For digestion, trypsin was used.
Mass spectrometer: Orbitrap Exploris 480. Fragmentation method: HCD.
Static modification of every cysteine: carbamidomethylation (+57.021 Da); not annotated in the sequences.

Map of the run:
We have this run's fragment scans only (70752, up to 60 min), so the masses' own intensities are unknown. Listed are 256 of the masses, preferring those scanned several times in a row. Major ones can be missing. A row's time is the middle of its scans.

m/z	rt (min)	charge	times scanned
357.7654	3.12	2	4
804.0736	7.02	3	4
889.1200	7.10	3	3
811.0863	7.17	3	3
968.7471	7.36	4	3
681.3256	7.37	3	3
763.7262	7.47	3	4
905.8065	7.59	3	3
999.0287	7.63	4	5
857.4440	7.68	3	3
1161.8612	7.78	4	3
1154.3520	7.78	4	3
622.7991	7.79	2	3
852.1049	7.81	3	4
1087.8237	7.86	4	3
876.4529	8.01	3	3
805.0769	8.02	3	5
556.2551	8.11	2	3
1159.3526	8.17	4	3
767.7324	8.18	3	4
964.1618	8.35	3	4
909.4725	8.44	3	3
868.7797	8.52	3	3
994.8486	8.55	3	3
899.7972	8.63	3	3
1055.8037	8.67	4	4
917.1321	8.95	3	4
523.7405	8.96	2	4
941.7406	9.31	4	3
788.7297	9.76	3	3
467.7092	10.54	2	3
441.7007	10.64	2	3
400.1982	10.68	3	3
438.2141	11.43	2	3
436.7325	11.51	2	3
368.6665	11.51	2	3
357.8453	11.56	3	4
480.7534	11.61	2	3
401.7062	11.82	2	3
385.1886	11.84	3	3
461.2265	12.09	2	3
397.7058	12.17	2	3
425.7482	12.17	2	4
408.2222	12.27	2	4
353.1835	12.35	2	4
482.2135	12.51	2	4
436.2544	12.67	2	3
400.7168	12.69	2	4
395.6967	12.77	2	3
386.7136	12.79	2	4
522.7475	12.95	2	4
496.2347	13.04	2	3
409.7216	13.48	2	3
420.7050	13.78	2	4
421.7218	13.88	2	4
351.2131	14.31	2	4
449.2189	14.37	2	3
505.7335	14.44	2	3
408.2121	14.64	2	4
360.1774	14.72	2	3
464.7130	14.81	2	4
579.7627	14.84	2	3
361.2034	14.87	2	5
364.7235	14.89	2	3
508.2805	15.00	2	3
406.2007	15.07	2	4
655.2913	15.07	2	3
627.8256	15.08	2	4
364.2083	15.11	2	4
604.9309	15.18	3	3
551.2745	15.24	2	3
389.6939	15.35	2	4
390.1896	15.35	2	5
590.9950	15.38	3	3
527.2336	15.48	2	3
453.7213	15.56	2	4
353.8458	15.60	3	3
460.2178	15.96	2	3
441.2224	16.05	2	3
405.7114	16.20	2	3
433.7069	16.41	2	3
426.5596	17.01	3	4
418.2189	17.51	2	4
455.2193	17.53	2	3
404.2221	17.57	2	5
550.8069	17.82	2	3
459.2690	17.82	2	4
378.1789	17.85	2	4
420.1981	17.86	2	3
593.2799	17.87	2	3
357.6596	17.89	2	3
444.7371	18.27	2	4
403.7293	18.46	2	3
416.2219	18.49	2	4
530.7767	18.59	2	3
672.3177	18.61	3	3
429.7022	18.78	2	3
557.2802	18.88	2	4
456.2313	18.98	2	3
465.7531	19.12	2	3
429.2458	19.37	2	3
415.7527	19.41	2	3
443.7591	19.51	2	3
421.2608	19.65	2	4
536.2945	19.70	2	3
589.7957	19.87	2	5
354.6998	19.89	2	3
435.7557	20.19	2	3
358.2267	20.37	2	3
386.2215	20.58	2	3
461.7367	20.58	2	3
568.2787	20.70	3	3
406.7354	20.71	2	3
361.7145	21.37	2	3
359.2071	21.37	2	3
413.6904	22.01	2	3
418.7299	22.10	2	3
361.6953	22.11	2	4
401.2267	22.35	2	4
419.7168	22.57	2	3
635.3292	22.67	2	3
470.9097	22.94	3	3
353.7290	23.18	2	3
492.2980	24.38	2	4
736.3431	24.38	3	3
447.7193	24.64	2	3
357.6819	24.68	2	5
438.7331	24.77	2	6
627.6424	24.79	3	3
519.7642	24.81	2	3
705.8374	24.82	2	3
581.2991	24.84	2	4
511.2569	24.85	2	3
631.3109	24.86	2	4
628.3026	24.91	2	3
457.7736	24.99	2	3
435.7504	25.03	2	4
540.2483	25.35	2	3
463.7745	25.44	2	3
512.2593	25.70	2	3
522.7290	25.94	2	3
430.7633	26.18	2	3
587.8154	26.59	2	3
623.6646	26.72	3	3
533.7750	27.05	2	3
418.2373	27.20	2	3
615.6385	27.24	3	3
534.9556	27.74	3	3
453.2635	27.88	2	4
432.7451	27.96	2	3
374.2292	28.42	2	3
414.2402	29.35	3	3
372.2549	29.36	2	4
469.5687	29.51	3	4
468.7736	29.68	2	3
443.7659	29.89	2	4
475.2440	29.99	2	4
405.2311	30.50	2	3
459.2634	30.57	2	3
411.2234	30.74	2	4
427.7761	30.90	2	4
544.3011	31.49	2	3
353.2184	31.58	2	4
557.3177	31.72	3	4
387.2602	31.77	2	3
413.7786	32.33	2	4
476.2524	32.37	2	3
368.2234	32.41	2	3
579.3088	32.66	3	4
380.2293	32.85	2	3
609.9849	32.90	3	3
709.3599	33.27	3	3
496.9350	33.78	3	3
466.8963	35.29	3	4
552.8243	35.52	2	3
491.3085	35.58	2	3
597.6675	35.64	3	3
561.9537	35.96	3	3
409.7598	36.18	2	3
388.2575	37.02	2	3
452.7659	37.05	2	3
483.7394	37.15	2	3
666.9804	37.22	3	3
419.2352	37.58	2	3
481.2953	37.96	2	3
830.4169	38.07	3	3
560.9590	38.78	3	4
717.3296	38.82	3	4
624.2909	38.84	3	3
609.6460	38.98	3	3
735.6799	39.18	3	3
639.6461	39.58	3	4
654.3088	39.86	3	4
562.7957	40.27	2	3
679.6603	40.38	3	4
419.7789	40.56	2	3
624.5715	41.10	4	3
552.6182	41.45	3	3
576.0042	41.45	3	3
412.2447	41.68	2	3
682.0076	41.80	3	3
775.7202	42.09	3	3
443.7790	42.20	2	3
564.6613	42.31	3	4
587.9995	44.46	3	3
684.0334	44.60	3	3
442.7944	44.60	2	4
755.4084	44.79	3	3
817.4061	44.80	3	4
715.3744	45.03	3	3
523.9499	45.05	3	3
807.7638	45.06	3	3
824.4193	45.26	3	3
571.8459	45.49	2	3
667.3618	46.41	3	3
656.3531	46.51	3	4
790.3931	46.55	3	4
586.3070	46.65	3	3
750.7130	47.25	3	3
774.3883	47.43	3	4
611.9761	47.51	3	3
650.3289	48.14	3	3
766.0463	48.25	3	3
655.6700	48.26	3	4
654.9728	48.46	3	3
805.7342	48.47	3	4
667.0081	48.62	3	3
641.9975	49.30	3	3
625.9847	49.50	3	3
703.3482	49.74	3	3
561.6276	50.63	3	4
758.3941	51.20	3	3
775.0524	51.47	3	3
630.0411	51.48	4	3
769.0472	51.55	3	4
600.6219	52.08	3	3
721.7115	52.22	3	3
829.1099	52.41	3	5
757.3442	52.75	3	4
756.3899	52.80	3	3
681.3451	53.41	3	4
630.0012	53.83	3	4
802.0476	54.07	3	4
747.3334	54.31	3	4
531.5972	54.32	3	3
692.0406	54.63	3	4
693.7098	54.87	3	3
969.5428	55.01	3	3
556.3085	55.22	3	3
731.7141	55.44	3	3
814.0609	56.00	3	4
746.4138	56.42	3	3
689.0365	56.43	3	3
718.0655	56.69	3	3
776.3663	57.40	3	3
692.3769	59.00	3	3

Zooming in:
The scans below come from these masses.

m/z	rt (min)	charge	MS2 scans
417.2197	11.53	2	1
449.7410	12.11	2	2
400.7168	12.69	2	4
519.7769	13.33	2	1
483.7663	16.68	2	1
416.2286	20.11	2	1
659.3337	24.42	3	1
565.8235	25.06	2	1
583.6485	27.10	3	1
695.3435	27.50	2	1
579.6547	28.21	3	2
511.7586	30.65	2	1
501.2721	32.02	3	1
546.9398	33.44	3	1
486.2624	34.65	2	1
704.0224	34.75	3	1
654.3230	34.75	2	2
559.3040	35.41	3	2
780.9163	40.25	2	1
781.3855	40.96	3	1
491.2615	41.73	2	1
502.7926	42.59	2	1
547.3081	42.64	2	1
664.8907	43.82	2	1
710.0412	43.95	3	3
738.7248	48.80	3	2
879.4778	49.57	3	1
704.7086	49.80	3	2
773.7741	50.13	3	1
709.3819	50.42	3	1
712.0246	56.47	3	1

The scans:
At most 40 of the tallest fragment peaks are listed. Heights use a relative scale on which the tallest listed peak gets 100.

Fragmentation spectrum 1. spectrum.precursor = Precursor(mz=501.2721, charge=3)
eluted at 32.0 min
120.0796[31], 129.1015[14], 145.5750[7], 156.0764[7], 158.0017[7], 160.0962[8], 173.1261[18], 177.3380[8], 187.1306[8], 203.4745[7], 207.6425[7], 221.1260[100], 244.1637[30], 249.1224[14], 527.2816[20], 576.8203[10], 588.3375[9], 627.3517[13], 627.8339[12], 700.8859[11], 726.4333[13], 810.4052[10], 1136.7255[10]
Peak identities: [(120.0796, "immonium F"), (129.1015, "y(1)-H2O"), (221.1260, "a(2)"), (244.1637, "y(2)"), (249.1224, "b(2)"), (527.2816, "y(10) 2+"), (576.8203, "y(11) 2+"), (588.3375, "y(6)"), (627.3517, "y(12) 2+"), (700.8859, "y(13) 2+")]
Potential peptides:
1) TFTVNLTHSGSLPK (90%)

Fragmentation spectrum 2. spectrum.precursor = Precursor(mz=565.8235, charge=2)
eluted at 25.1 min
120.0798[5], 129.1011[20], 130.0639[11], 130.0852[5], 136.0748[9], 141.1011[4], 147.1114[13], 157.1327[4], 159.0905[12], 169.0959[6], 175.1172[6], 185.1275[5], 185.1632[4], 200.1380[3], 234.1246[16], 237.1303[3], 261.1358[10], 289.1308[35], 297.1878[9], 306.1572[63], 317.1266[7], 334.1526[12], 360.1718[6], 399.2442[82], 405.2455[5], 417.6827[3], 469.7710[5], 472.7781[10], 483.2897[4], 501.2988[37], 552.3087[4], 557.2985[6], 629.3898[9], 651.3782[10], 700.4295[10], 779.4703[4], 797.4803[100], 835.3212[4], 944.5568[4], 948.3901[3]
Peak identities: [(120.0798, "immonium F"), (129.1011, "y(1)-H2O"), (130.0852, "y(1)-NH3"), (141.1011, "internal-PA-CO"), (147.1114, "y(1)"), (159.0905, "immonium W"), (169.0959, "internal-PA"), (200.1380, "internal-AK"), (297.1878, "internal-PAK"), (306.1572, "a(2)"), (334.1526, "b(2)"), (399.2442, "y(8) 2+"), (472.7781, "y(9) 2+"), (483.2897, "y(5)-H2O"), (501.2988, "y(5)"), (552.3087, "internal-PAKPAS"), (557.2985, "parent-NH3 2+"), (629.3898, "y(6)"), (700.4295, "y(7)"), (779.4703, "y(8)-H2O"), (797.4803, "y(8)"), (944.5568, "y(9)")]
Potential peptides:
1) WFPAKPASVK (99%)

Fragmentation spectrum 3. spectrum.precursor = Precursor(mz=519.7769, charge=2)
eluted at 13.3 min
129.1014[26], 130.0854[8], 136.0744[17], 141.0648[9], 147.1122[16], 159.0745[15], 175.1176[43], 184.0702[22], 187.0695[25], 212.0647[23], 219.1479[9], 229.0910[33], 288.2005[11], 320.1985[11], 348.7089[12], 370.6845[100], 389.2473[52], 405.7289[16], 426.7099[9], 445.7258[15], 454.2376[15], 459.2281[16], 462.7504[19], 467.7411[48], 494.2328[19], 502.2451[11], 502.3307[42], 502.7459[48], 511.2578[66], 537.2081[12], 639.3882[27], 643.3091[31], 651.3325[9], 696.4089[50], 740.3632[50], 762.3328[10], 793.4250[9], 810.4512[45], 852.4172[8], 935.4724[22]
Peak identities: [(212.0647, "b(2)-NH3"), (229.0910, "b(2)"), (288.2005, "y(2)"), (320.1985, "y(5) 2+"), (348.7089, "y(6) 2+"), (389.2473, "y(3)"), (405.7289, "y(7) 2+"), (454.2376, "y(8)-NH3 2+"), (462.7504, "y(8) 2+"), (502.3307, "y(4)"), (511.2578, "parent-NH3 2+"), (537.2081, "b(5)"), (639.3882, "y(5)"), (696.4089, "y(6)"), (793.4250, "y(7)-NH3"), (810.4512, "y(7)")]
Potential peptides:
1) NNNGHITVR[+14.0157] (30%)
2) another sequence or form (70%)

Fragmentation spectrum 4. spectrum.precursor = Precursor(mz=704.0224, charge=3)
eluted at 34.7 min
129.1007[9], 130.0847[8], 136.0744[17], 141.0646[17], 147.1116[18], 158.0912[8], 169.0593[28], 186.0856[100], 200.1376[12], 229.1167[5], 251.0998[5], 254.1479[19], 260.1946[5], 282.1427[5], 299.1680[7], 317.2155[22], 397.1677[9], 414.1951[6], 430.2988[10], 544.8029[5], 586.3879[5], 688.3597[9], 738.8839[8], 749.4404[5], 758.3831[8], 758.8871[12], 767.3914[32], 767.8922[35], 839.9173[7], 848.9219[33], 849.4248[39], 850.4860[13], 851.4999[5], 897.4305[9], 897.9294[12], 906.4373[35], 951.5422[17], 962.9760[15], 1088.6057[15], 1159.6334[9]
Peak identities: [(129.1007, "y(1)-H2O"), (130.0847, "y(1)-NH3"), (136.0744, "immonium Y"), (147.1116, "y(1)"), (158.0912, "a(2)"), (169.0593, "b(2)-NH3"), (186.0856, "b(2)"), (229.1167, "internal-ID"), (260.1946, "y(2)"), (282.1427, "b(3)-NH3"), (299.1680, "b(3)"), (317.2155, "y(3)"), (397.1677, "b(4)-NH3"), (414.1951, "b(4)"), (430.2988, "y(4)"), (544.8029, "y(10) 2+"), (586.3879, "y(6)"), (688.3597, "y(13) 2+"), (738.8839, "y(14) 2+"), (758.3831, "y(15)-H2O 2+"), (758.8871, "y(15)-H2O 2+ isotope"), (767.3914, "y(15) 2+"), (767.8922, "y(15) 2+ isotope"), (839.9173, "y(16)-H2O 2+"), (848.9219, "y(16) 2+"), (849.4248, "y(16) 2+ isotope"), (897.9294, "y(17)-NH3 2+"), (906.4373, "y(17) 2+"), (951.5422, "y(9)"), (962.9760, "y(18) 2+"), (1088.6057, "y(10)"), (1159.6334, "y(11)")]
Potential peptides:
1) ANIDYGTSEAHTTYGVIGIK (99%)

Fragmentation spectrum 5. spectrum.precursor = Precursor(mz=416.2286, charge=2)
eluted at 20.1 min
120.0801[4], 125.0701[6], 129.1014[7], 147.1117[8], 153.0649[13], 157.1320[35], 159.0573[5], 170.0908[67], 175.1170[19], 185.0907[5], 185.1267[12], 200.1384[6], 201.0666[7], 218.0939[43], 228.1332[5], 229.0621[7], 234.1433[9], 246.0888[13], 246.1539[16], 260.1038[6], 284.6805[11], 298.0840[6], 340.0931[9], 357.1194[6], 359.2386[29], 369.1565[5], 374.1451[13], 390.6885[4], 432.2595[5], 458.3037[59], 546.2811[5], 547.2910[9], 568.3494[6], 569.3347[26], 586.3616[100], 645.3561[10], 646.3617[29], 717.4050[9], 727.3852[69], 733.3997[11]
Peak identities: [(157.1320, "internal-LA-CO"), (175.1170, "y(1)"), (185.1267, "internal-LA"), (200.1384, "internal-QV-CO"), (218.0939, "a(2)"), (228.1332, "internal-QV"), (229.0621, "b(2)-NH3"), (246.0888, "b(2)"), (246.1539, "y(2)"), (260.1038, "internal-MQ"), (357.1194, "b(3)-NH3"), (359.2386, "y(3)"), (374.1451, "b(3)"), (458.3037, "y(4)"), (569.3347, "y(5)-NH3"), (586.3616, "y(5)"), (717.4050, "y(6)")]
Potential peptides:
1) NMQVLAR (99%)

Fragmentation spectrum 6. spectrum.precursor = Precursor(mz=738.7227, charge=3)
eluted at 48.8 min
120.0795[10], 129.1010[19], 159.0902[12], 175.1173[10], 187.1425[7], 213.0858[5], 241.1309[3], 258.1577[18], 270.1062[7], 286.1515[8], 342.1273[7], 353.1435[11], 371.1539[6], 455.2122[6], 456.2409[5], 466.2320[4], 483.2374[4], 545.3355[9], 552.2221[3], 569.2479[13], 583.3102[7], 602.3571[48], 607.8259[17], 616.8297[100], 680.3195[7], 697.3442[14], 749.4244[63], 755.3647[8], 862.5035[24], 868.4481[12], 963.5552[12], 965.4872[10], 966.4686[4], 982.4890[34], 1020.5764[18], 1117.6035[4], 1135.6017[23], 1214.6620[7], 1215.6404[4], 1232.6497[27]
Peak identities: [(120.0795, "immonium F"), (159.0902, "immonium W"), (175.1173, "y(1)"), (213.0858, "internal-PN[+0.9840]"), (258.1577, "a(2)"), (270.1062, "internal-PN[+0.9840]G"), (286.1515, "b(2)"), (342.1273, "internal-PED"), (371.1539, "internal-PN[+0.9840]GT"), (455.2122, "internal-PEDL"), (483.2374, "b(8)-NH3 2+"), (545.3355, "y(5)"), (569.2479, "internal-PEDLN"), (602.3571, "y(6)"), (607.8259, "y(12)-H2O 2+"), (616.8297, "y(12) 2+"), (749.4244, "y(7)"), (755.3647, "b(6)"), (862.5035, "y(8)"), (868.4481, "b(7)"), (963.5552, "y(9)"), (982.4890, "b(8)"), (1020.5764, "y(10)"), (1135.6017, "y(11)"), (1232.6497, "y(12)")]
Potential peptides:
1) WVKPEDLNPN[+0.9840]GTLFGGSLLR (99%)

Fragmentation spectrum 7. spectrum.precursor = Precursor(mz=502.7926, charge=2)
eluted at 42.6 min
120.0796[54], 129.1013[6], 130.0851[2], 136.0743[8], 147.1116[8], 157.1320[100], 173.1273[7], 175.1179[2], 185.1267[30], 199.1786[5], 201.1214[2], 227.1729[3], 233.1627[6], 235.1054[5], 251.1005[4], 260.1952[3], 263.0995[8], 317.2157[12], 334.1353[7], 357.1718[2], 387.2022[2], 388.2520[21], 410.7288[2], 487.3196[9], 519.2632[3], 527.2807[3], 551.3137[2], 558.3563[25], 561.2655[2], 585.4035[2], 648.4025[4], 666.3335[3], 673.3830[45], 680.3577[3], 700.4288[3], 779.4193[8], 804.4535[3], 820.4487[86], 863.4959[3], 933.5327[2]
Peak identities: [(120.0796, "immonium F"), (129.1013, "y(1)-H2O"), (130.0851, "y(1)-NH3"), (147.1116, "y(1)"), (157.1320, "a(2)"), (185.1267, "b(2)"), (235.1054, "internal-FD-CO"), (260.1952, "y(2)"), (263.0995, "internal-FD"), (317.2157, "y(3)"), (334.1353, "internal-FDA"), (357.1718, "internal-DAVA"), (388.2520, "y(4)"), (410.7288, "y(8) 2+"), (487.3196, "y(5)"), (558.3563, "y(6)"), (673.3830, "y(7)"), (820.4487, "y(8)"), (933.5327, "y(9)")]
Potential peptides:
1) ALFDAVAGLK (99%)

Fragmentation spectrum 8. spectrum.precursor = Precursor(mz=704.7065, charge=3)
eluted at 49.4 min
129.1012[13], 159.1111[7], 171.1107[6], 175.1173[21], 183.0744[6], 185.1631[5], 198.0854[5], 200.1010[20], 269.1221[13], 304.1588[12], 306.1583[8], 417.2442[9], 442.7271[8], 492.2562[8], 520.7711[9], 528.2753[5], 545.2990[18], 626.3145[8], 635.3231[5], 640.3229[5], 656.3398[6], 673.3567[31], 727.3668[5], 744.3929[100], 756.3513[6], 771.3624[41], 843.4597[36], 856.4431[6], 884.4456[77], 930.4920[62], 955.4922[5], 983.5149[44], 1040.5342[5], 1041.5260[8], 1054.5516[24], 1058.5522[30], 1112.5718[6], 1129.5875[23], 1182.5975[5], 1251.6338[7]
Peak identities: [(171.1107, "internal-VA"), (175.1173, "y(1)"), (200.1010, "internal-AQ"), (304.1588, "y(2)"), (417.2442, "y(3)"), (442.7271, "b(8) 2+"), (492.2562, "b(9) 2+"), (520.7711, "y(9)-H2O 2+"), (528.2753, "y(4)-NH3"), (545.2990, "y(4)"), (626.3145, "b(12)-H2O 2+"), (635.3231, "b(12) 2+"), (640.3229, "b(6)"), (673.3567, "y(5)"), (727.3668, "y(6)-NH3"), (744.3929, "y(6)"), (771.3624, "b(7)"), (843.4597, "y(7)"), (884.4456, "b(8)"), (930.4920, "y(8)"), (983.5149, "b(9)"), (1040.5342, "y(9)-H2O"), (1041.5260, "y(9)-NH3"), (1054.5516, "b(10)"), (1058.5522, "y(9)"), (1129.5875, "y(10)"), (1182.5975, "b(11)"), (1251.6338, "b(12)-H2O")]
Potential peptides:
1) KPELDGMLVAQSVAQQLER (99%)

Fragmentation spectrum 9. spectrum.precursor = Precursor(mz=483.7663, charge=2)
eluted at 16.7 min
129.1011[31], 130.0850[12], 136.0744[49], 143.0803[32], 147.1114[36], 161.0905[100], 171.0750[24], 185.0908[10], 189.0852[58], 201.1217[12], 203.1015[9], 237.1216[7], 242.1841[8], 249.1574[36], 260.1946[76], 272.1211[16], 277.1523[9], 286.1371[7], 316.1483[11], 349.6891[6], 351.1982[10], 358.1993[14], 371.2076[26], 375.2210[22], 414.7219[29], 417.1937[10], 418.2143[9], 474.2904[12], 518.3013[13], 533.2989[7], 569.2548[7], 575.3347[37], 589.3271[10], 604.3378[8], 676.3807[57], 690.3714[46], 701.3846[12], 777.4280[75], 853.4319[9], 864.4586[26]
Peak identities: [(129.1011, "y(1)-H2O"), (130.0850, "y(1)-NH3"), (136.0744, "immonium Y"), (147.1114, "y(1)"), (249.1574, "a(2)"), (277.1523, "b(2)"), (418.2143, "y(9)-H2O 2+"), (589.3271, "y(7)"), (690.3714, "y(8)"), (853.4319, "y(9)")]
Potential peptides:
1) LYTASGAGVK (99%)

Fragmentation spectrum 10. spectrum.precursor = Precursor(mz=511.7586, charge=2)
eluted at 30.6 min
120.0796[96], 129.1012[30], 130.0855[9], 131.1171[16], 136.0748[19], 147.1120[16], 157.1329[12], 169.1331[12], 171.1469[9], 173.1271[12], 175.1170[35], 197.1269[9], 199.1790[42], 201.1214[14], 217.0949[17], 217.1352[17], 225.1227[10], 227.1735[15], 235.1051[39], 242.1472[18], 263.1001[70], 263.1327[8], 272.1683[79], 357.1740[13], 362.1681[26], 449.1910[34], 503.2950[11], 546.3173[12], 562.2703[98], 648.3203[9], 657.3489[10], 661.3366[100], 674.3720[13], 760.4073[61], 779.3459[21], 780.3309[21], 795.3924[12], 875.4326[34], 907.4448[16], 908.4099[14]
Peak identities: [(120.0796, "immonium F"), (175.1170, "y(1)"), (235.1051, "a(2)"), (263.1001, "b(2)"), (362.1681, "b(3)"), (449.1910, "y(3)"), (562.2703, "y(4)"), (661.3366, "y(5)"), (760.4073, "y(6)"), (875.4326, "y(7)")]
Potential peptides:
1) FDVVICNR (99%)

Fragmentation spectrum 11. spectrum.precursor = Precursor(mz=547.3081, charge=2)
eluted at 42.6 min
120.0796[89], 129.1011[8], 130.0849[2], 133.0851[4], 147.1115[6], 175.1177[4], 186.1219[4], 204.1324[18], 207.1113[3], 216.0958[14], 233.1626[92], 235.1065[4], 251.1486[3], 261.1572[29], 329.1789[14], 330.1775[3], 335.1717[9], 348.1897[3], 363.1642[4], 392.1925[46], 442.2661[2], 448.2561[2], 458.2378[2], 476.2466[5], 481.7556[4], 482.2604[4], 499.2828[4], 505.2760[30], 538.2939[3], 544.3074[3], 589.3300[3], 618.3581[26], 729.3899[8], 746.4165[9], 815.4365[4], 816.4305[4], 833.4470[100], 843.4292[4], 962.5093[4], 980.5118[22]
Peak identities: [(120.0796, "immonium F"), (129.1011, "y(1)-H2O"), (130.0849, "y(1)-NH3"), (147.1115, "y(1)"), (186.1219, "y(2)-H2O"), (204.1324, "y(2)"), (207.1113, "internal-FS-CO"), (216.0958, "internal-SQ"), (233.1626, "a(2)"), (235.1065, "internal-FS"), (261.1572, "b(2)"), (329.1789, "internal-SQL"), (330.1775, "b(3)-H2O"), (335.1717, "y(3)"), (348.1897, "b(3)"), (363.1642, "internal-FSQ"), (392.1925, "y(4)"), (458.2378, "b(4)-H2O"), (476.2466, "b(4)"), (481.7556, "y(9)-H2O 2+"), (482.2604, "y(9)-H2O 2+ isotope"), (505.2760, "y(5)"), (538.2939, "parent-H2O 2+"), (589.3300, "b(5)"), (618.3581, "y(6)"), (729.3899, "y(7)-NH3"), (746.4165, "y(7)"), (815.4365, "y(8)-H2O"), (833.4470, "y(8)"), (962.5093, "y(9)-H2O"), (980.5118, "y(9)")]
Potential peptides:
1) LFSQLIGMGK (99%)

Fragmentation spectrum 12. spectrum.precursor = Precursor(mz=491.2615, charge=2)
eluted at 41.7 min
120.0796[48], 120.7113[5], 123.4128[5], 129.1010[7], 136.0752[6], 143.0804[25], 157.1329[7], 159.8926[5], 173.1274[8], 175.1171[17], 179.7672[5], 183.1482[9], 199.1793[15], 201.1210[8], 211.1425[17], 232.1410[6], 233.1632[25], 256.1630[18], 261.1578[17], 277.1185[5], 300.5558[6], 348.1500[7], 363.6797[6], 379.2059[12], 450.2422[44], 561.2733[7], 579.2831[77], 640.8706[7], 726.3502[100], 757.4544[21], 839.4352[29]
Peak identities: [(120.0796, "immonium F"), (143.0804, "b(2)"), (175.1171, "y(1)"), (232.1410, "y(2)"), (233.1632, "internal-LF-CO"), (256.1630, "b(3)"), (261.1578, "internal-LF"), (277.1185, "internal-FE"), (348.1500, "internal-FEA"), (363.6797, "y(6) 2+"), (379.2059, "y(3)"), (450.2422, "y(4)"), (561.2733, "y(5)-H2O"), (579.2831, "y(5)"), (726.3502, "y(6)"), (839.4352, "y(7)")]
Potential peptides:
1) AALFEAFGR (99%)

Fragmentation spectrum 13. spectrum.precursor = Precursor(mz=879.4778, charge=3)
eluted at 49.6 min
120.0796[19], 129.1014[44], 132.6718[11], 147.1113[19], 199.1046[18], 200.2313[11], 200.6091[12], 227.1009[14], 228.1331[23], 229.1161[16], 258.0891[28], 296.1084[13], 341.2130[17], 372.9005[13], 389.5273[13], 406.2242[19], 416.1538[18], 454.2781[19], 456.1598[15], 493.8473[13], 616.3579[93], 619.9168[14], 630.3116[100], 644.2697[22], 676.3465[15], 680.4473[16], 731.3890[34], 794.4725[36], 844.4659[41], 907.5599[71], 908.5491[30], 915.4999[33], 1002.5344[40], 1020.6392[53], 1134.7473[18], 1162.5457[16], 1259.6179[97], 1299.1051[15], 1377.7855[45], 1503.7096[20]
Peak identities: [(129.1014, "a(2)"), (147.1113, "y(1)"), (199.1046, "internal-PE-CO"), (227.1009, "internal-PE"), (228.1331, "b(3)"), (229.1161, "internal-EV"), (258.0891, "internal-PC"), (341.2130, "b(4)"), (406.2242, "y(4)"), (416.1538, "internal-PCSA"), (454.2781, "b(9) 2+"), (616.3579, "y(6)"), (630.3116, "y(12) 2+"), (731.3890, "y(7)"), (794.4725, "b(8)"), (844.4659, "y(8)"), (907.5599, "b(9)"), (915.4999, "y(9)"), (1002.5344, "y(10)"), (1020.6392, "b(10)"), (1162.5457, "y(11)"), (1259.6179, "y(12)"), (1377.7855, "b(13)"), (1503.7096, "y(14)")]
Potential peptides:
1) GVAIKPEVLLLDEPCSALDPISTAK (99%)

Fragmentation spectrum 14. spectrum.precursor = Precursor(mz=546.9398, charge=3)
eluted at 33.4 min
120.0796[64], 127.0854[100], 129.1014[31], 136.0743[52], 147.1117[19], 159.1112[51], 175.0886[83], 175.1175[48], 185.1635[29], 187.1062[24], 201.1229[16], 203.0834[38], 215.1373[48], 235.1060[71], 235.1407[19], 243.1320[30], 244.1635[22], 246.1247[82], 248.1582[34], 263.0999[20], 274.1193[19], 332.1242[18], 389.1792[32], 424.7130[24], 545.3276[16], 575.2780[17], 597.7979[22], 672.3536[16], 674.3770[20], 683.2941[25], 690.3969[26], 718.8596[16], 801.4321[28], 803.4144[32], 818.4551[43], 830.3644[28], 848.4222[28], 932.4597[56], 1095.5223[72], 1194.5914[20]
Peak identities: none
Potential peptides: unassigned

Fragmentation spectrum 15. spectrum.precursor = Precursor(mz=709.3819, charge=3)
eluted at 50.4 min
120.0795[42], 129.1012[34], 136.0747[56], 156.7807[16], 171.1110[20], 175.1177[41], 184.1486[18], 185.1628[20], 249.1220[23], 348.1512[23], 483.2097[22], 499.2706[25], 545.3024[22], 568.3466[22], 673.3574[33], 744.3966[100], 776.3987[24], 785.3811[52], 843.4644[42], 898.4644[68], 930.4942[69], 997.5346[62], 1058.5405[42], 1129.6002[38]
Relative to scan 8, this peptide measures about 14.03 Da heavier. Shared peaks include scan 8's y(1), y(4), y(5), y(6), y(7), y(8) and y(10). Moved by the same mass, divided by the ion's charge: scan 8's b(7) to 785.3811, b(8) to 898.4644, b(9) to 997.5346, b(9) 2+ to 499.2706.
Peak identities: [(171.1110, "internal-VA"), (175.1177, "y(1)"), (499.2706, "b(9) 2+"), (545.3024, "y(4)"), (673.3574, "y(5)"), (744.3966, "y(6)"), (785.3811, "b(7)"), (843.4644, "y(7)"), (898.4644, "b(8)"), (930.4942, "y(8)"), (997.5346, "b(9)"), (1129.6002, "y(10)")]
Potential peptides:
1) KPELD[+14.0157]GMLVAQSVAQQLER (55%)
2) KPE[+14.0157]LDGMLVAQSVAQQLER (30%)
3) another sequence or form (15%)
Positional isomers that this scan does not fully resolve.

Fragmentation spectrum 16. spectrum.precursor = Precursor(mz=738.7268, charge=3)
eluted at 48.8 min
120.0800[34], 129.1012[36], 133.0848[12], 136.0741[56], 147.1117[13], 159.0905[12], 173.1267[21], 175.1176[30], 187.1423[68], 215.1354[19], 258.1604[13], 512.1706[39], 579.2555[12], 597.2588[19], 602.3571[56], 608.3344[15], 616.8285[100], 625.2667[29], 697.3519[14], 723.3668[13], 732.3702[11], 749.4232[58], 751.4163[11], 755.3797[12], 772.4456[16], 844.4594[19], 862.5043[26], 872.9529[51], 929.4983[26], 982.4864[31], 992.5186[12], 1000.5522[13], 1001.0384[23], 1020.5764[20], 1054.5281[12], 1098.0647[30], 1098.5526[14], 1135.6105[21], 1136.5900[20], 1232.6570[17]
Same precursor as scan 6 and at about the same time. Recurring here: that scan's y(1), y(6), y(7), y(8), y(10), y(11), y(12) and y(12) 2+.
Peak identities: [(120.0800, "immonium F"), (159.0905, "immonium W"), (175.1176, "y(1)"), (187.1423, "internal-TL-CO"), (215.1354, "internal-TL"), (258.1604, "a(2)"), (602.3571, "y(6)"), (616.8285, "y(12) 2+"), (749.4232, "y(7)"), (755.3797, "b(6)"), (862.5043, "y(8)"), (982.4864, "b(8)"), (1020.5764, "y(10)"), (1135.6105, "y(11)"), (1232.6570, "y(12)")]
Potential peptides:
1) WVKPEDLNPN[+0.9840]GTLFGGSLLR (90%)

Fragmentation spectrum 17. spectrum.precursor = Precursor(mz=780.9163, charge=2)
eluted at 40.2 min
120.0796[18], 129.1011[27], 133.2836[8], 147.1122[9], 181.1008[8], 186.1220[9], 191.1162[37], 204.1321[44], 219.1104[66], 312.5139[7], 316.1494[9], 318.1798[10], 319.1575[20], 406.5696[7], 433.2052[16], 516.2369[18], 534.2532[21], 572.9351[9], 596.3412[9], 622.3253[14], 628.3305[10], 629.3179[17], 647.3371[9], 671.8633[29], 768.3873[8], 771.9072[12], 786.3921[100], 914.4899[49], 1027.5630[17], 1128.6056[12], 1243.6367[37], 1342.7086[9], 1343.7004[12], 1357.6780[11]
Peak identities: [(120.0796, "immonium F"), (129.1011, "y(1)-H2O"), (147.1122, "y(1)"), (186.1220, "y(2)-H2O"), (191.1162, "a(2)"), (204.1321, "y(2)"), (219.1104, "b(2)"), (316.1494, "internal-VDT"), (318.1798, "b(3)"), (319.1575, "y(3)"), (433.2052, "b(4)"), (516.2369, "b(5)-H2O"), (534.2532, "b(5)"), (622.3253, "y(11) 2+"), (629.3179, "b(6)-H2O"), (647.3371, "b(6)"), (671.8633, "y(12) 2+"), (768.3873, "y(7)-H2O"), (771.9072, "parent-H2O 2+"), (786.3921, "y(7)"), (914.4899, "y(8)"), (1027.5630, "y(9)"), (1128.6056, "y(10)"), (1243.6367, "y(11)"), (1342.7086, "y(12)"), (1343.7004, "y(12) isotope"), (1357.6780, "b(12)")]
Potential peptides:
1) AFVDTIKPEQIDGK (99%)

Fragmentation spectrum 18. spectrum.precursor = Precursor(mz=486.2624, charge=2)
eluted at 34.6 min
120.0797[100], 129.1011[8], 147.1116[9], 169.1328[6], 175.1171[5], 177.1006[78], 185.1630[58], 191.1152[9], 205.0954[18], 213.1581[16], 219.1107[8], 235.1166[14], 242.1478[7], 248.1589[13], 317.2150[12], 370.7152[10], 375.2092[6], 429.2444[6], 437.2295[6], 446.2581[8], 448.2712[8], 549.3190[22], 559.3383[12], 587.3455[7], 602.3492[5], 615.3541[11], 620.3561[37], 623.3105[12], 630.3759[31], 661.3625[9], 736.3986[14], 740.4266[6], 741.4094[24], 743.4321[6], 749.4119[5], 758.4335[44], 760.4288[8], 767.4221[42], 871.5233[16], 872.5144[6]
Peak identities: [(120.0797, "immonium F"), (129.1011, "y(1)-H2O"), (147.1116, "y(1)"), (177.1006, "a(2)"), (191.1152, "internal-FA-CO"), (205.0954, "b(2)"), (219.1107, "internal-FA"), (248.1589, "y(2)"), (375.2092, "y(7)-H2O 2+"), (448.2712, "y(4)"), (549.3190, "y(5)"), (602.3492, "y(6)-H2O"), (620.3561, "y(6)"), (749.4119, "y(7)-H2O"), (767.4221, "y(7)")]
Potential peptides:
1) GFFATSITK (99%)
Probably co-isolated: VLQALEGLK (2+, m/z 485.80): b(2) 213.1581, y(3) 317.2150, y(4) 446.2581, y(5) 559.3383, y(6) 630.3759, y(7) 758.4335, y(8) 871.5233

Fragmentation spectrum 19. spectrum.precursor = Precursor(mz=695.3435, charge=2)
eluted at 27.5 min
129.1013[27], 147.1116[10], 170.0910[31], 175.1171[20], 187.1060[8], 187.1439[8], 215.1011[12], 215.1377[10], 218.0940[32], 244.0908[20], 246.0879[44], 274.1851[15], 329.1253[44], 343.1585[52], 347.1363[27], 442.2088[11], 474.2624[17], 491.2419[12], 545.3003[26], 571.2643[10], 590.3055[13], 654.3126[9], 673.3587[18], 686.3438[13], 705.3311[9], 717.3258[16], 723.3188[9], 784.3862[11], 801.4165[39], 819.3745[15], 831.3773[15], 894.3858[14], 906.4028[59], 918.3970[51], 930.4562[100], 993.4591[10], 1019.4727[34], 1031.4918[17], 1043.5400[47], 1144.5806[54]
Peak identities: [(175.1171, "y(1)"), (187.1439, "internal-TI-CO"), (215.1377, "internal-TI"), (218.0940, "a(2)"), (246.0879, "b(2)"), (274.1851, "y(2)"), (329.1253, "b(3)-H2O"), (347.1363, "b(3)"), (442.2088, "b(4)-H2O"), (474.2624, "y(4)"), (545.3003, "y(5)"), (673.3587, "y(6)"), (717.3258, "b(6)"), (784.3862, "y(7)-NH3"), (801.4165, "y(7)"), (930.4562, "y(8)"), (1043.5400, "y(9)"), (1144.5806, "y(10)")]
Potential peptides:
1) NMTIEQQAAEVR (99%)

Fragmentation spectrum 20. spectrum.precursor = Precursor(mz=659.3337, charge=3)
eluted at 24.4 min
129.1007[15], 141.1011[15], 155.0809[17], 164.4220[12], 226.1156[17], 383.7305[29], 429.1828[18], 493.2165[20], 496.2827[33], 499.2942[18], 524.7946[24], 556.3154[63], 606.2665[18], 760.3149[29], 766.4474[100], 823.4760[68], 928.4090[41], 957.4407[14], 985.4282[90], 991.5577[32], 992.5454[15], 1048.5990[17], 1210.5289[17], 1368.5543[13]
Peak identities: none
Potential peptides: unknown

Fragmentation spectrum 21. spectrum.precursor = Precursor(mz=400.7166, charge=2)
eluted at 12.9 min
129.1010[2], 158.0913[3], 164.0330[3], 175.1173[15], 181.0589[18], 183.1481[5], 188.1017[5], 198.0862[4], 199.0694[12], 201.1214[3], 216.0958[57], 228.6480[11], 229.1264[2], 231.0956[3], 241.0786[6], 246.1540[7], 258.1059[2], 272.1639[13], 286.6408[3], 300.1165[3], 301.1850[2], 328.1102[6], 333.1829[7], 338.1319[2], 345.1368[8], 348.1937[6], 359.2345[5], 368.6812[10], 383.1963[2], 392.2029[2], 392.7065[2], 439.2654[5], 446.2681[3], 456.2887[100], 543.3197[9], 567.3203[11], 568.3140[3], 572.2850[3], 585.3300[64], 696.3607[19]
Peak identities: [(158.0913, "y(1)-NH3"), (175.1173, "y(1)"), (188.1017, "a(2)"), (198.0862, "b(2)-H2O"), (199.0694, "b(2)-NH3"), (216.0958, "b(2)"), (228.6480, "y(4) 2+"), (229.1264, "y(2)-NH3"), (246.1540, "y(2)"), (258.1059, "internal-QE"), (328.1102, "b(3)-NH3"), (345.1368, "b(3)"), (348.1937, "y(6)-H2O 2+"), (359.2345, "y(3)"), (392.2029, "parent-NH3 2+"), (392.7065, "parent-NH3 2+ isotope"), (439.2654, "y(4)-NH3"), (456.2887, "y(4)"), (567.3203, "y(5)-H2O"), (585.3300, "y(5)"), (696.3607, "y(6)-NH3")]
Potential peptides:
1) SQEPLAR (99%)

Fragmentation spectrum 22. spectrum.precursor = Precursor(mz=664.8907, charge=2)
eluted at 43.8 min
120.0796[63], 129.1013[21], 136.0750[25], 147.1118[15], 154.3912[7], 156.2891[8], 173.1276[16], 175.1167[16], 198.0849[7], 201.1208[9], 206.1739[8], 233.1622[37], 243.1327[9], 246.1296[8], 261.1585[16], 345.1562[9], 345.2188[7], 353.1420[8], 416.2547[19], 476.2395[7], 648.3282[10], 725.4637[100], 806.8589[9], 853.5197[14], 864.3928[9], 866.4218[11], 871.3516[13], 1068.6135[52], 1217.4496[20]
Peak identities: [(120.0796, "immonium F"), (175.1167, "y(1)"), (233.1622, "a(2)"), (261.1585, "b(2)"), (345.2188, "y(3)"), (416.2547, "y(4)"), (476.2395, "b(5)"), (725.4637, "y(7)"), (853.5197, "y(8)"), (1068.6135, "y(11)")]
Potential peptides:
1) LFGSAQPLVALGR (99%)

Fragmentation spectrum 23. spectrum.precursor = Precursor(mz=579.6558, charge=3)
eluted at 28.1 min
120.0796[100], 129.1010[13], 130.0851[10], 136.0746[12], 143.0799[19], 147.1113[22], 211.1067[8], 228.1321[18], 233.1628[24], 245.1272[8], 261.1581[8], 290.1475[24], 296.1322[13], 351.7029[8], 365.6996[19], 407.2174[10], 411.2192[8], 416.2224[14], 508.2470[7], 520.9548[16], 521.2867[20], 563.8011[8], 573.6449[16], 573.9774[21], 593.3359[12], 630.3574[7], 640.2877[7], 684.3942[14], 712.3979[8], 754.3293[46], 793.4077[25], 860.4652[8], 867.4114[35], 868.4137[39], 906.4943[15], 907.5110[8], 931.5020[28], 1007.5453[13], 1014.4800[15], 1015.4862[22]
Peak identities: [(129.1010, "y(1)-H2O"), (130.0851, "y(1)-NH3"), (136.0746, "immonium Y"), (147.1113, "y(1)"), (296.1322, "b(3)"), (365.6996, "b(7) 2+"), (407.2174, "b(8)-H2O 2+"), (416.2224, "b(8) 2+"), (563.8011, "y(9)-H2O 2+"), (573.6449, "parent-H2O 3+"), (573.9774, "parent-NH3 3+"), (593.3359, "b(6)"), (712.3979, "y(12)-H2O 2+"), (793.4077, "y(6)"), (906.4943, "y(7)"), (1007.5453, "y(8)")]
Potential peptides:
1) TGHALLHTLYQQNLK (99%)
Probably co-isolated: AAFLNNDYTK (2+, m/z 578.79): b(2) 143.0799, b(3) 290.1475, y(3) 411.2192, y(5) 640.2877, y(6) 754.3293, y(7) 867.4114, y(8) 1014.4800

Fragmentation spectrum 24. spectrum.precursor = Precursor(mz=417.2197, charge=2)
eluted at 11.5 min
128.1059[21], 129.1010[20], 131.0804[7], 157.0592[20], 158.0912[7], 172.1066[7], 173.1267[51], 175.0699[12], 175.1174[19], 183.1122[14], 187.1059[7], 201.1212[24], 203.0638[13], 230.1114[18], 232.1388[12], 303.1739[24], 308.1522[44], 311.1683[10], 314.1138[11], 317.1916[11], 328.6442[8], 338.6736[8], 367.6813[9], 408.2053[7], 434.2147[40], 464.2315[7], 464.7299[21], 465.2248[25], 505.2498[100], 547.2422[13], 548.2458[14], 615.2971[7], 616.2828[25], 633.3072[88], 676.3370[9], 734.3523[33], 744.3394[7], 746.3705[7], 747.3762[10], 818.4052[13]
Peak identities: [(158.0912, "y(1)-NH3"), (173.1267, "a(2)"), (175.1174, "y(1)"), (183.1122, "b(2)-H2O"), (201.1212, "b(2)"), (230.1114, "internal-TQ"), (303.1739, "y(2)"), (311.1683, "b(3)-H2O"), (367.6813, "y(6) 2+"), (408.2053, "parent-H2O 2+"), (434.2147, "y(3)"), (505.2498, "y(4)"), (616.2828, "y(5)-NH3"), (633.3072, "y(5)"), (734.3523, "y(6)")]
Potential peptides:
1) VTQAMQR (99%)

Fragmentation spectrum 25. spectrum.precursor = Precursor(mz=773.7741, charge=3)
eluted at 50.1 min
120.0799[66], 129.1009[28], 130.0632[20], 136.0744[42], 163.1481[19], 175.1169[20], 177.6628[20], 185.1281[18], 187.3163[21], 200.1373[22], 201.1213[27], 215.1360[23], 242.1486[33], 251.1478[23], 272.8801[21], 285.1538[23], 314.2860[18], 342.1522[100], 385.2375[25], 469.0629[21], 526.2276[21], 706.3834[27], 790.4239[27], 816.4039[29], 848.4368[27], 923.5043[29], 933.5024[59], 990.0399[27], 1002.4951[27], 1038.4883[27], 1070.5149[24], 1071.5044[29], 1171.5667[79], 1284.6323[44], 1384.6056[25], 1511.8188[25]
Peak identities: none
Potential peptides: no confident match

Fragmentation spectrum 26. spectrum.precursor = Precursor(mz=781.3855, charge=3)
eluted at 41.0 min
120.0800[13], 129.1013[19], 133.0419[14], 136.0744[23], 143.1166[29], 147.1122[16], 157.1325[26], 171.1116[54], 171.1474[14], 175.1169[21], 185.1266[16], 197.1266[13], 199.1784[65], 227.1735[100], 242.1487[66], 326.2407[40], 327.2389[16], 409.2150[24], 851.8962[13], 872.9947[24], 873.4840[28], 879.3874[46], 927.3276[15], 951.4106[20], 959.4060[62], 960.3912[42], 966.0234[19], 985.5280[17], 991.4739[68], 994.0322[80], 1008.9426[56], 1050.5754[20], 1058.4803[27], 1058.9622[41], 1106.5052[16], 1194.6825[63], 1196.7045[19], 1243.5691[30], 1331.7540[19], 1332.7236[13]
Peak identities: [(133.0419, "immonium C(cam)"), (136.0744, "immonium Y"), (157.1325, "internal-AL-CO"), (175.1169, "y(1)"), (185.1266, "internal-AL"), (199.1784, "a(2)"), (227.1735, "b(2)"), (326.2407, "b(3)"), (409.2150, "y(3)"), (879.3874, "y(16) 2+"), (959.4060, "y(17) 2+"), (991.4739, "y(9)"), (1008.9426, "y(18) 2+"), (1058.4803, "y(19) 2+"), (1106.5052, "y(10)"), (1243.5691, "y(11)")]
Potential peptides:
1) LLVVCGPCSIHDPDAALDYAR (90%)

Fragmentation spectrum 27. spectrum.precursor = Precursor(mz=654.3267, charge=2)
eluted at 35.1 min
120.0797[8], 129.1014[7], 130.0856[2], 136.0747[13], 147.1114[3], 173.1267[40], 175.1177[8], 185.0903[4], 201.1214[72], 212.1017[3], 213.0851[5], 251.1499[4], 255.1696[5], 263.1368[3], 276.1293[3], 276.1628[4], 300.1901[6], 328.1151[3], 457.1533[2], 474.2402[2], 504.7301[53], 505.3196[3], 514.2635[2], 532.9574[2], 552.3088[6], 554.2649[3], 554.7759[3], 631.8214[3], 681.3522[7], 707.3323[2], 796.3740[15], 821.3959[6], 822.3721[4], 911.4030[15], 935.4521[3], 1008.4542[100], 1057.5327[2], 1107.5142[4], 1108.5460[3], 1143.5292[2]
Peak identities: [(136.0747, "immonium Y"), (173.1267, "a(2)"), (175.1177, "y(1)"), (185.0903, "internal-PD-CO"), (201.1214, "b(2)"), (213.0851, "internal-PD"), (276.1628, "y(2)"), (300.1901, "b(3)"), (457.1533, "internal-PDDE"), (504.7301, "y(8) 2+"), (552.3088, "y(4)"), (554.2649, "y(9) 2+"), (681.3522, "y(5)"), (796.3740, "y(6)"), (911.4030, "y(7)"), (1008.4542, "y(8)"), (1107.5142, "y(9)")]
Potential peptides:
1) SLVPDDEYLTR (99%)

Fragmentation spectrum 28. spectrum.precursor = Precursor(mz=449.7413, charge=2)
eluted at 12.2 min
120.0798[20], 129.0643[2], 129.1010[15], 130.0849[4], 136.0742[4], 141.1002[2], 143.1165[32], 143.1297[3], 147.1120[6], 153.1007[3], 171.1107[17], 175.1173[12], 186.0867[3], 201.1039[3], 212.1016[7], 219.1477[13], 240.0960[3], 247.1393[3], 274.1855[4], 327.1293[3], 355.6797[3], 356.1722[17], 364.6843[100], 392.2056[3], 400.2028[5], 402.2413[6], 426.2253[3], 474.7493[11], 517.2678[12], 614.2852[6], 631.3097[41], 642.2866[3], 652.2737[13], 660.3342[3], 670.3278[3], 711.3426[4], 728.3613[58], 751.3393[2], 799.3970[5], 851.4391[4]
Peak identities: [(143.1165, "a(2)"), (153.1007, "b(2)-H2O"), (171.1107, "b(2)"), (175.1173, "y(1)"), (212.1016, "internal-PN"), (274.1855, "y(2)"), (327.1293, "internal-PND"), (355.6797, "y(6)-H2O 2+"), (356.1722, "y(6)-NH3 2+"), (364.6843, "y(6) 2+"), (400.2028, "y(7) 2+"), (402.2413, "y(3)"), (517.2678, "y(4)"), (614.2852, "y(5)-NH3"), (631.3097, "y(5)"), (728.3613, "y(6)"), (799.3970, "y(7)")]
Potential peptides:
1) VAPNDQVR (99%)

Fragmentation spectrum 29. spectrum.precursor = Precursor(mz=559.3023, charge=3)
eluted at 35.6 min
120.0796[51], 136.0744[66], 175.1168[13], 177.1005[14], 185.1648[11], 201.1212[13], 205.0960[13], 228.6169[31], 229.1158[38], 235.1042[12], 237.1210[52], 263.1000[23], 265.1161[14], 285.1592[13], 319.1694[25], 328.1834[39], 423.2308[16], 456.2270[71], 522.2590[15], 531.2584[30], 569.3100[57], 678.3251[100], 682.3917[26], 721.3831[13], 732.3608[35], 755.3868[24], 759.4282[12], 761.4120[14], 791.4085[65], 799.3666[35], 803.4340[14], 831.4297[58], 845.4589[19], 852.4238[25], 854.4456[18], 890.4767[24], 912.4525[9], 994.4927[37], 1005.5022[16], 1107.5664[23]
Peak identities: [(120.0796, "immonium F"), (136.0744, "immonium Y"), (175.1168, "y(1)"), (177.1005, "internal-FG-CO"), (205.0960, "internal-FG"), (228.6169, "y(4) 2+"), (285.1592, "y(5) 2+"), (319.1694, "y(3)"), (423.2308, "y(7) 2+"), (456.2270, "y(4)"), (569.3100, "y(5)"), (682.3917, "y(6)"), (732.3608, "b(6)"), (803.4340, "a(7)"), (831.4297, "b(7)"), (845.4589, "y(7)"), (994.4927, "b(8)"), (1107.5664, "b(9)")]
Potential peptides:
1) LREEFGVYLIHSGR (99%)

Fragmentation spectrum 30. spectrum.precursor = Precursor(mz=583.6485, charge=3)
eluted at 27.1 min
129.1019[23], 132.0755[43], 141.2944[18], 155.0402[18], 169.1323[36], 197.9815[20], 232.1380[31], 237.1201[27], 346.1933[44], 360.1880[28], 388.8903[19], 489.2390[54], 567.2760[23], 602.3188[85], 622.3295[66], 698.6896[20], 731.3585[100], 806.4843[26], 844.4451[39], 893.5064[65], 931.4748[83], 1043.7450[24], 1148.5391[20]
Peak identities: [(232.1380, "y(2)"), (360.1880, "b(7) 2+"), (489.2390, "y(4)"), (602.3188, "y(5)"), (622.3295, "b(6)"), (731.3585, "y(6)"), (844.4451, "y(7)"), (931.4748, "y(8)")]
Potential peptides:
1) KHEAGVPVSLELQEGR (90%)

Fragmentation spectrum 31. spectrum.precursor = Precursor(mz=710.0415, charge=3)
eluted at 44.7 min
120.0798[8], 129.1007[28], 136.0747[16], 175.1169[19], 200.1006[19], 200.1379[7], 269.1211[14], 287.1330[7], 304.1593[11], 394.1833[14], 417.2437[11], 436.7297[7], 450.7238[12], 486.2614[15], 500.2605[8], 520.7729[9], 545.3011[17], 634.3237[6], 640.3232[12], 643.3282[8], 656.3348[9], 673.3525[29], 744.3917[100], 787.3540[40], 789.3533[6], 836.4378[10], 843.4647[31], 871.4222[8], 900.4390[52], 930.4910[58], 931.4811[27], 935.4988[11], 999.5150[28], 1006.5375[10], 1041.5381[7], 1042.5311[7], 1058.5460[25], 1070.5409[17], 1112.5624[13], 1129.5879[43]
Against scan 8, the neutral mass is about 16.01 Da heavier. Shared peaks include that scan's y(3), y(4), y(5), y(6), y(7), y(8), y(9) and y(10). Shifted by that mass, divided by the ion's charge: that scan's b(7) to 787.3540, b(8) to 900.4390, b(8) 2+ to 450.7238, b(9) to 999.5150, b(9) 2+ to 500.2605.
Peak identities: [(175.1169, "y(1)"), (200.1006, "internal-AQ"), (287.1330, "y(2)-NH3"), (304.1593, "y(2)"), (394.1833, "b(7) 2+"), (417.2437, "y(3)"), (450.7238, "b(8) 2+"), (500.2605, "b(9) 2+"), (520.7729, "y(9)-H2O 2+"), (545.3011, "y(4)"), (634.3237, "b(12)-H2O 2+"), (640.3232, "b(6)"), (643.3282, "b(12) 2+"), (656.3348, "y(5)-NH3"), (673.3525, "y(5)"), (744.3917, "y(6)"), (787.3540, "b(7)"), (836.4378, "b(8)-CH4SO"), (843.4647, "y(7)"), (900.4390, "b(8)"), (930.4910, "y(8)"), (999.5150, "b(9)"), (1041.5381, "y(9)-NH3"), (1058.5460, "y(9)"), (1070.5409, "b(10)"), (1112.5624, "y(10)-NH3"), (1129.5879, "y(10)")]
Potential peptides:
1) KPELDGM[+15.9949]LVAQSVAQQLER (99%)

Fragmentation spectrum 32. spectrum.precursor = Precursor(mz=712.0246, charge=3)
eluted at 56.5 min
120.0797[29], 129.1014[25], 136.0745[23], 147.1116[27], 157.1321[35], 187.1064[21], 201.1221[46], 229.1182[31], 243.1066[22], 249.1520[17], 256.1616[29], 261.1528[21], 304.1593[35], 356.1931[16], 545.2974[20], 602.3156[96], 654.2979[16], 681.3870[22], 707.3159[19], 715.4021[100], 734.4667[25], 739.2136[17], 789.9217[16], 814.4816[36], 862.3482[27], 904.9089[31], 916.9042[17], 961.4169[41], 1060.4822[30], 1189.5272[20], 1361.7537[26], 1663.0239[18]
Peak identities: [(129.1014, "y(1)-H2O"), (147.1116, "y(1)"), (201.1221, "b(2)"), (243.1066, "internal-GGQ"), (261.1528, "y(2)"), (545.2974, "y(5)"), (602.3156, "y(6)"), (715.4021, "y(7)"), (814.4816, "y(8)"), (862.3482, "b(8)"), (961.4169, "b(9)"), (1060.4822, "b(10)"), (1189.5272, "b(11)")]
Potential peptides:
1) VTDAQTMDVVEMVLGGQVNK (99%)

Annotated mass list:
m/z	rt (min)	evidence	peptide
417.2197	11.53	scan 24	VTQAMQR
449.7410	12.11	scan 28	VAPNDQVR
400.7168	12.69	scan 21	SQEPLAR
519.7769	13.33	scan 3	NNNGHITVR[+14.0157] (only a guess)
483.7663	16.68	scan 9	LYTASGAGVK
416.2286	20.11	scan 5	NMQVLAR
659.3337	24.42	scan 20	no label
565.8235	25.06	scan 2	WFPAKPASVK
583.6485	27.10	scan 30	KHEAGVPVSLELQEGR
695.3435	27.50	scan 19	NMTIEQQAAEVR
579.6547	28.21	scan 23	TGHALLHTLYQQNLK
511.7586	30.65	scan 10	FDVVICNR
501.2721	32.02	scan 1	TFTVNLTHSGSLPK
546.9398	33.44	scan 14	no label
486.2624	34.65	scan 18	GFFATSITK
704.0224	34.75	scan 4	ANIDYGTSEAHTTYGVIGIK
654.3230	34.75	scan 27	SLVPDDEYLTR
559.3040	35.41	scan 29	LREEFGVYLIHSGR
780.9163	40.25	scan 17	AFVDTIKPEQIDGK
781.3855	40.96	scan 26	LLVVCGPCSIHDPDAALDYAR
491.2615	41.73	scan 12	AALFEAFGR
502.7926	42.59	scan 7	ALFDAVAGLK
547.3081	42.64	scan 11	LFSQLIGMGK
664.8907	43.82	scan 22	LFGSAQPLVALGR
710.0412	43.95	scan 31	KPELDGM[+15.9949]LVAQSVAQQLER
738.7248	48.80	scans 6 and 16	WVKPEDLNPN[+0.9840]GTLFGGSLLR
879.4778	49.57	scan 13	GVAIKPEVLLLDEPCSALDPISTAK
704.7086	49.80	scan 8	KPELDGMLVAQSVAQQLER
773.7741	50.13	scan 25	no label
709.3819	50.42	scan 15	KPELD[+14.0157]GMLVAQSVAQQLER (site uncertain)
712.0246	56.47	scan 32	VTDAQTMDVVEMVLGGQVNK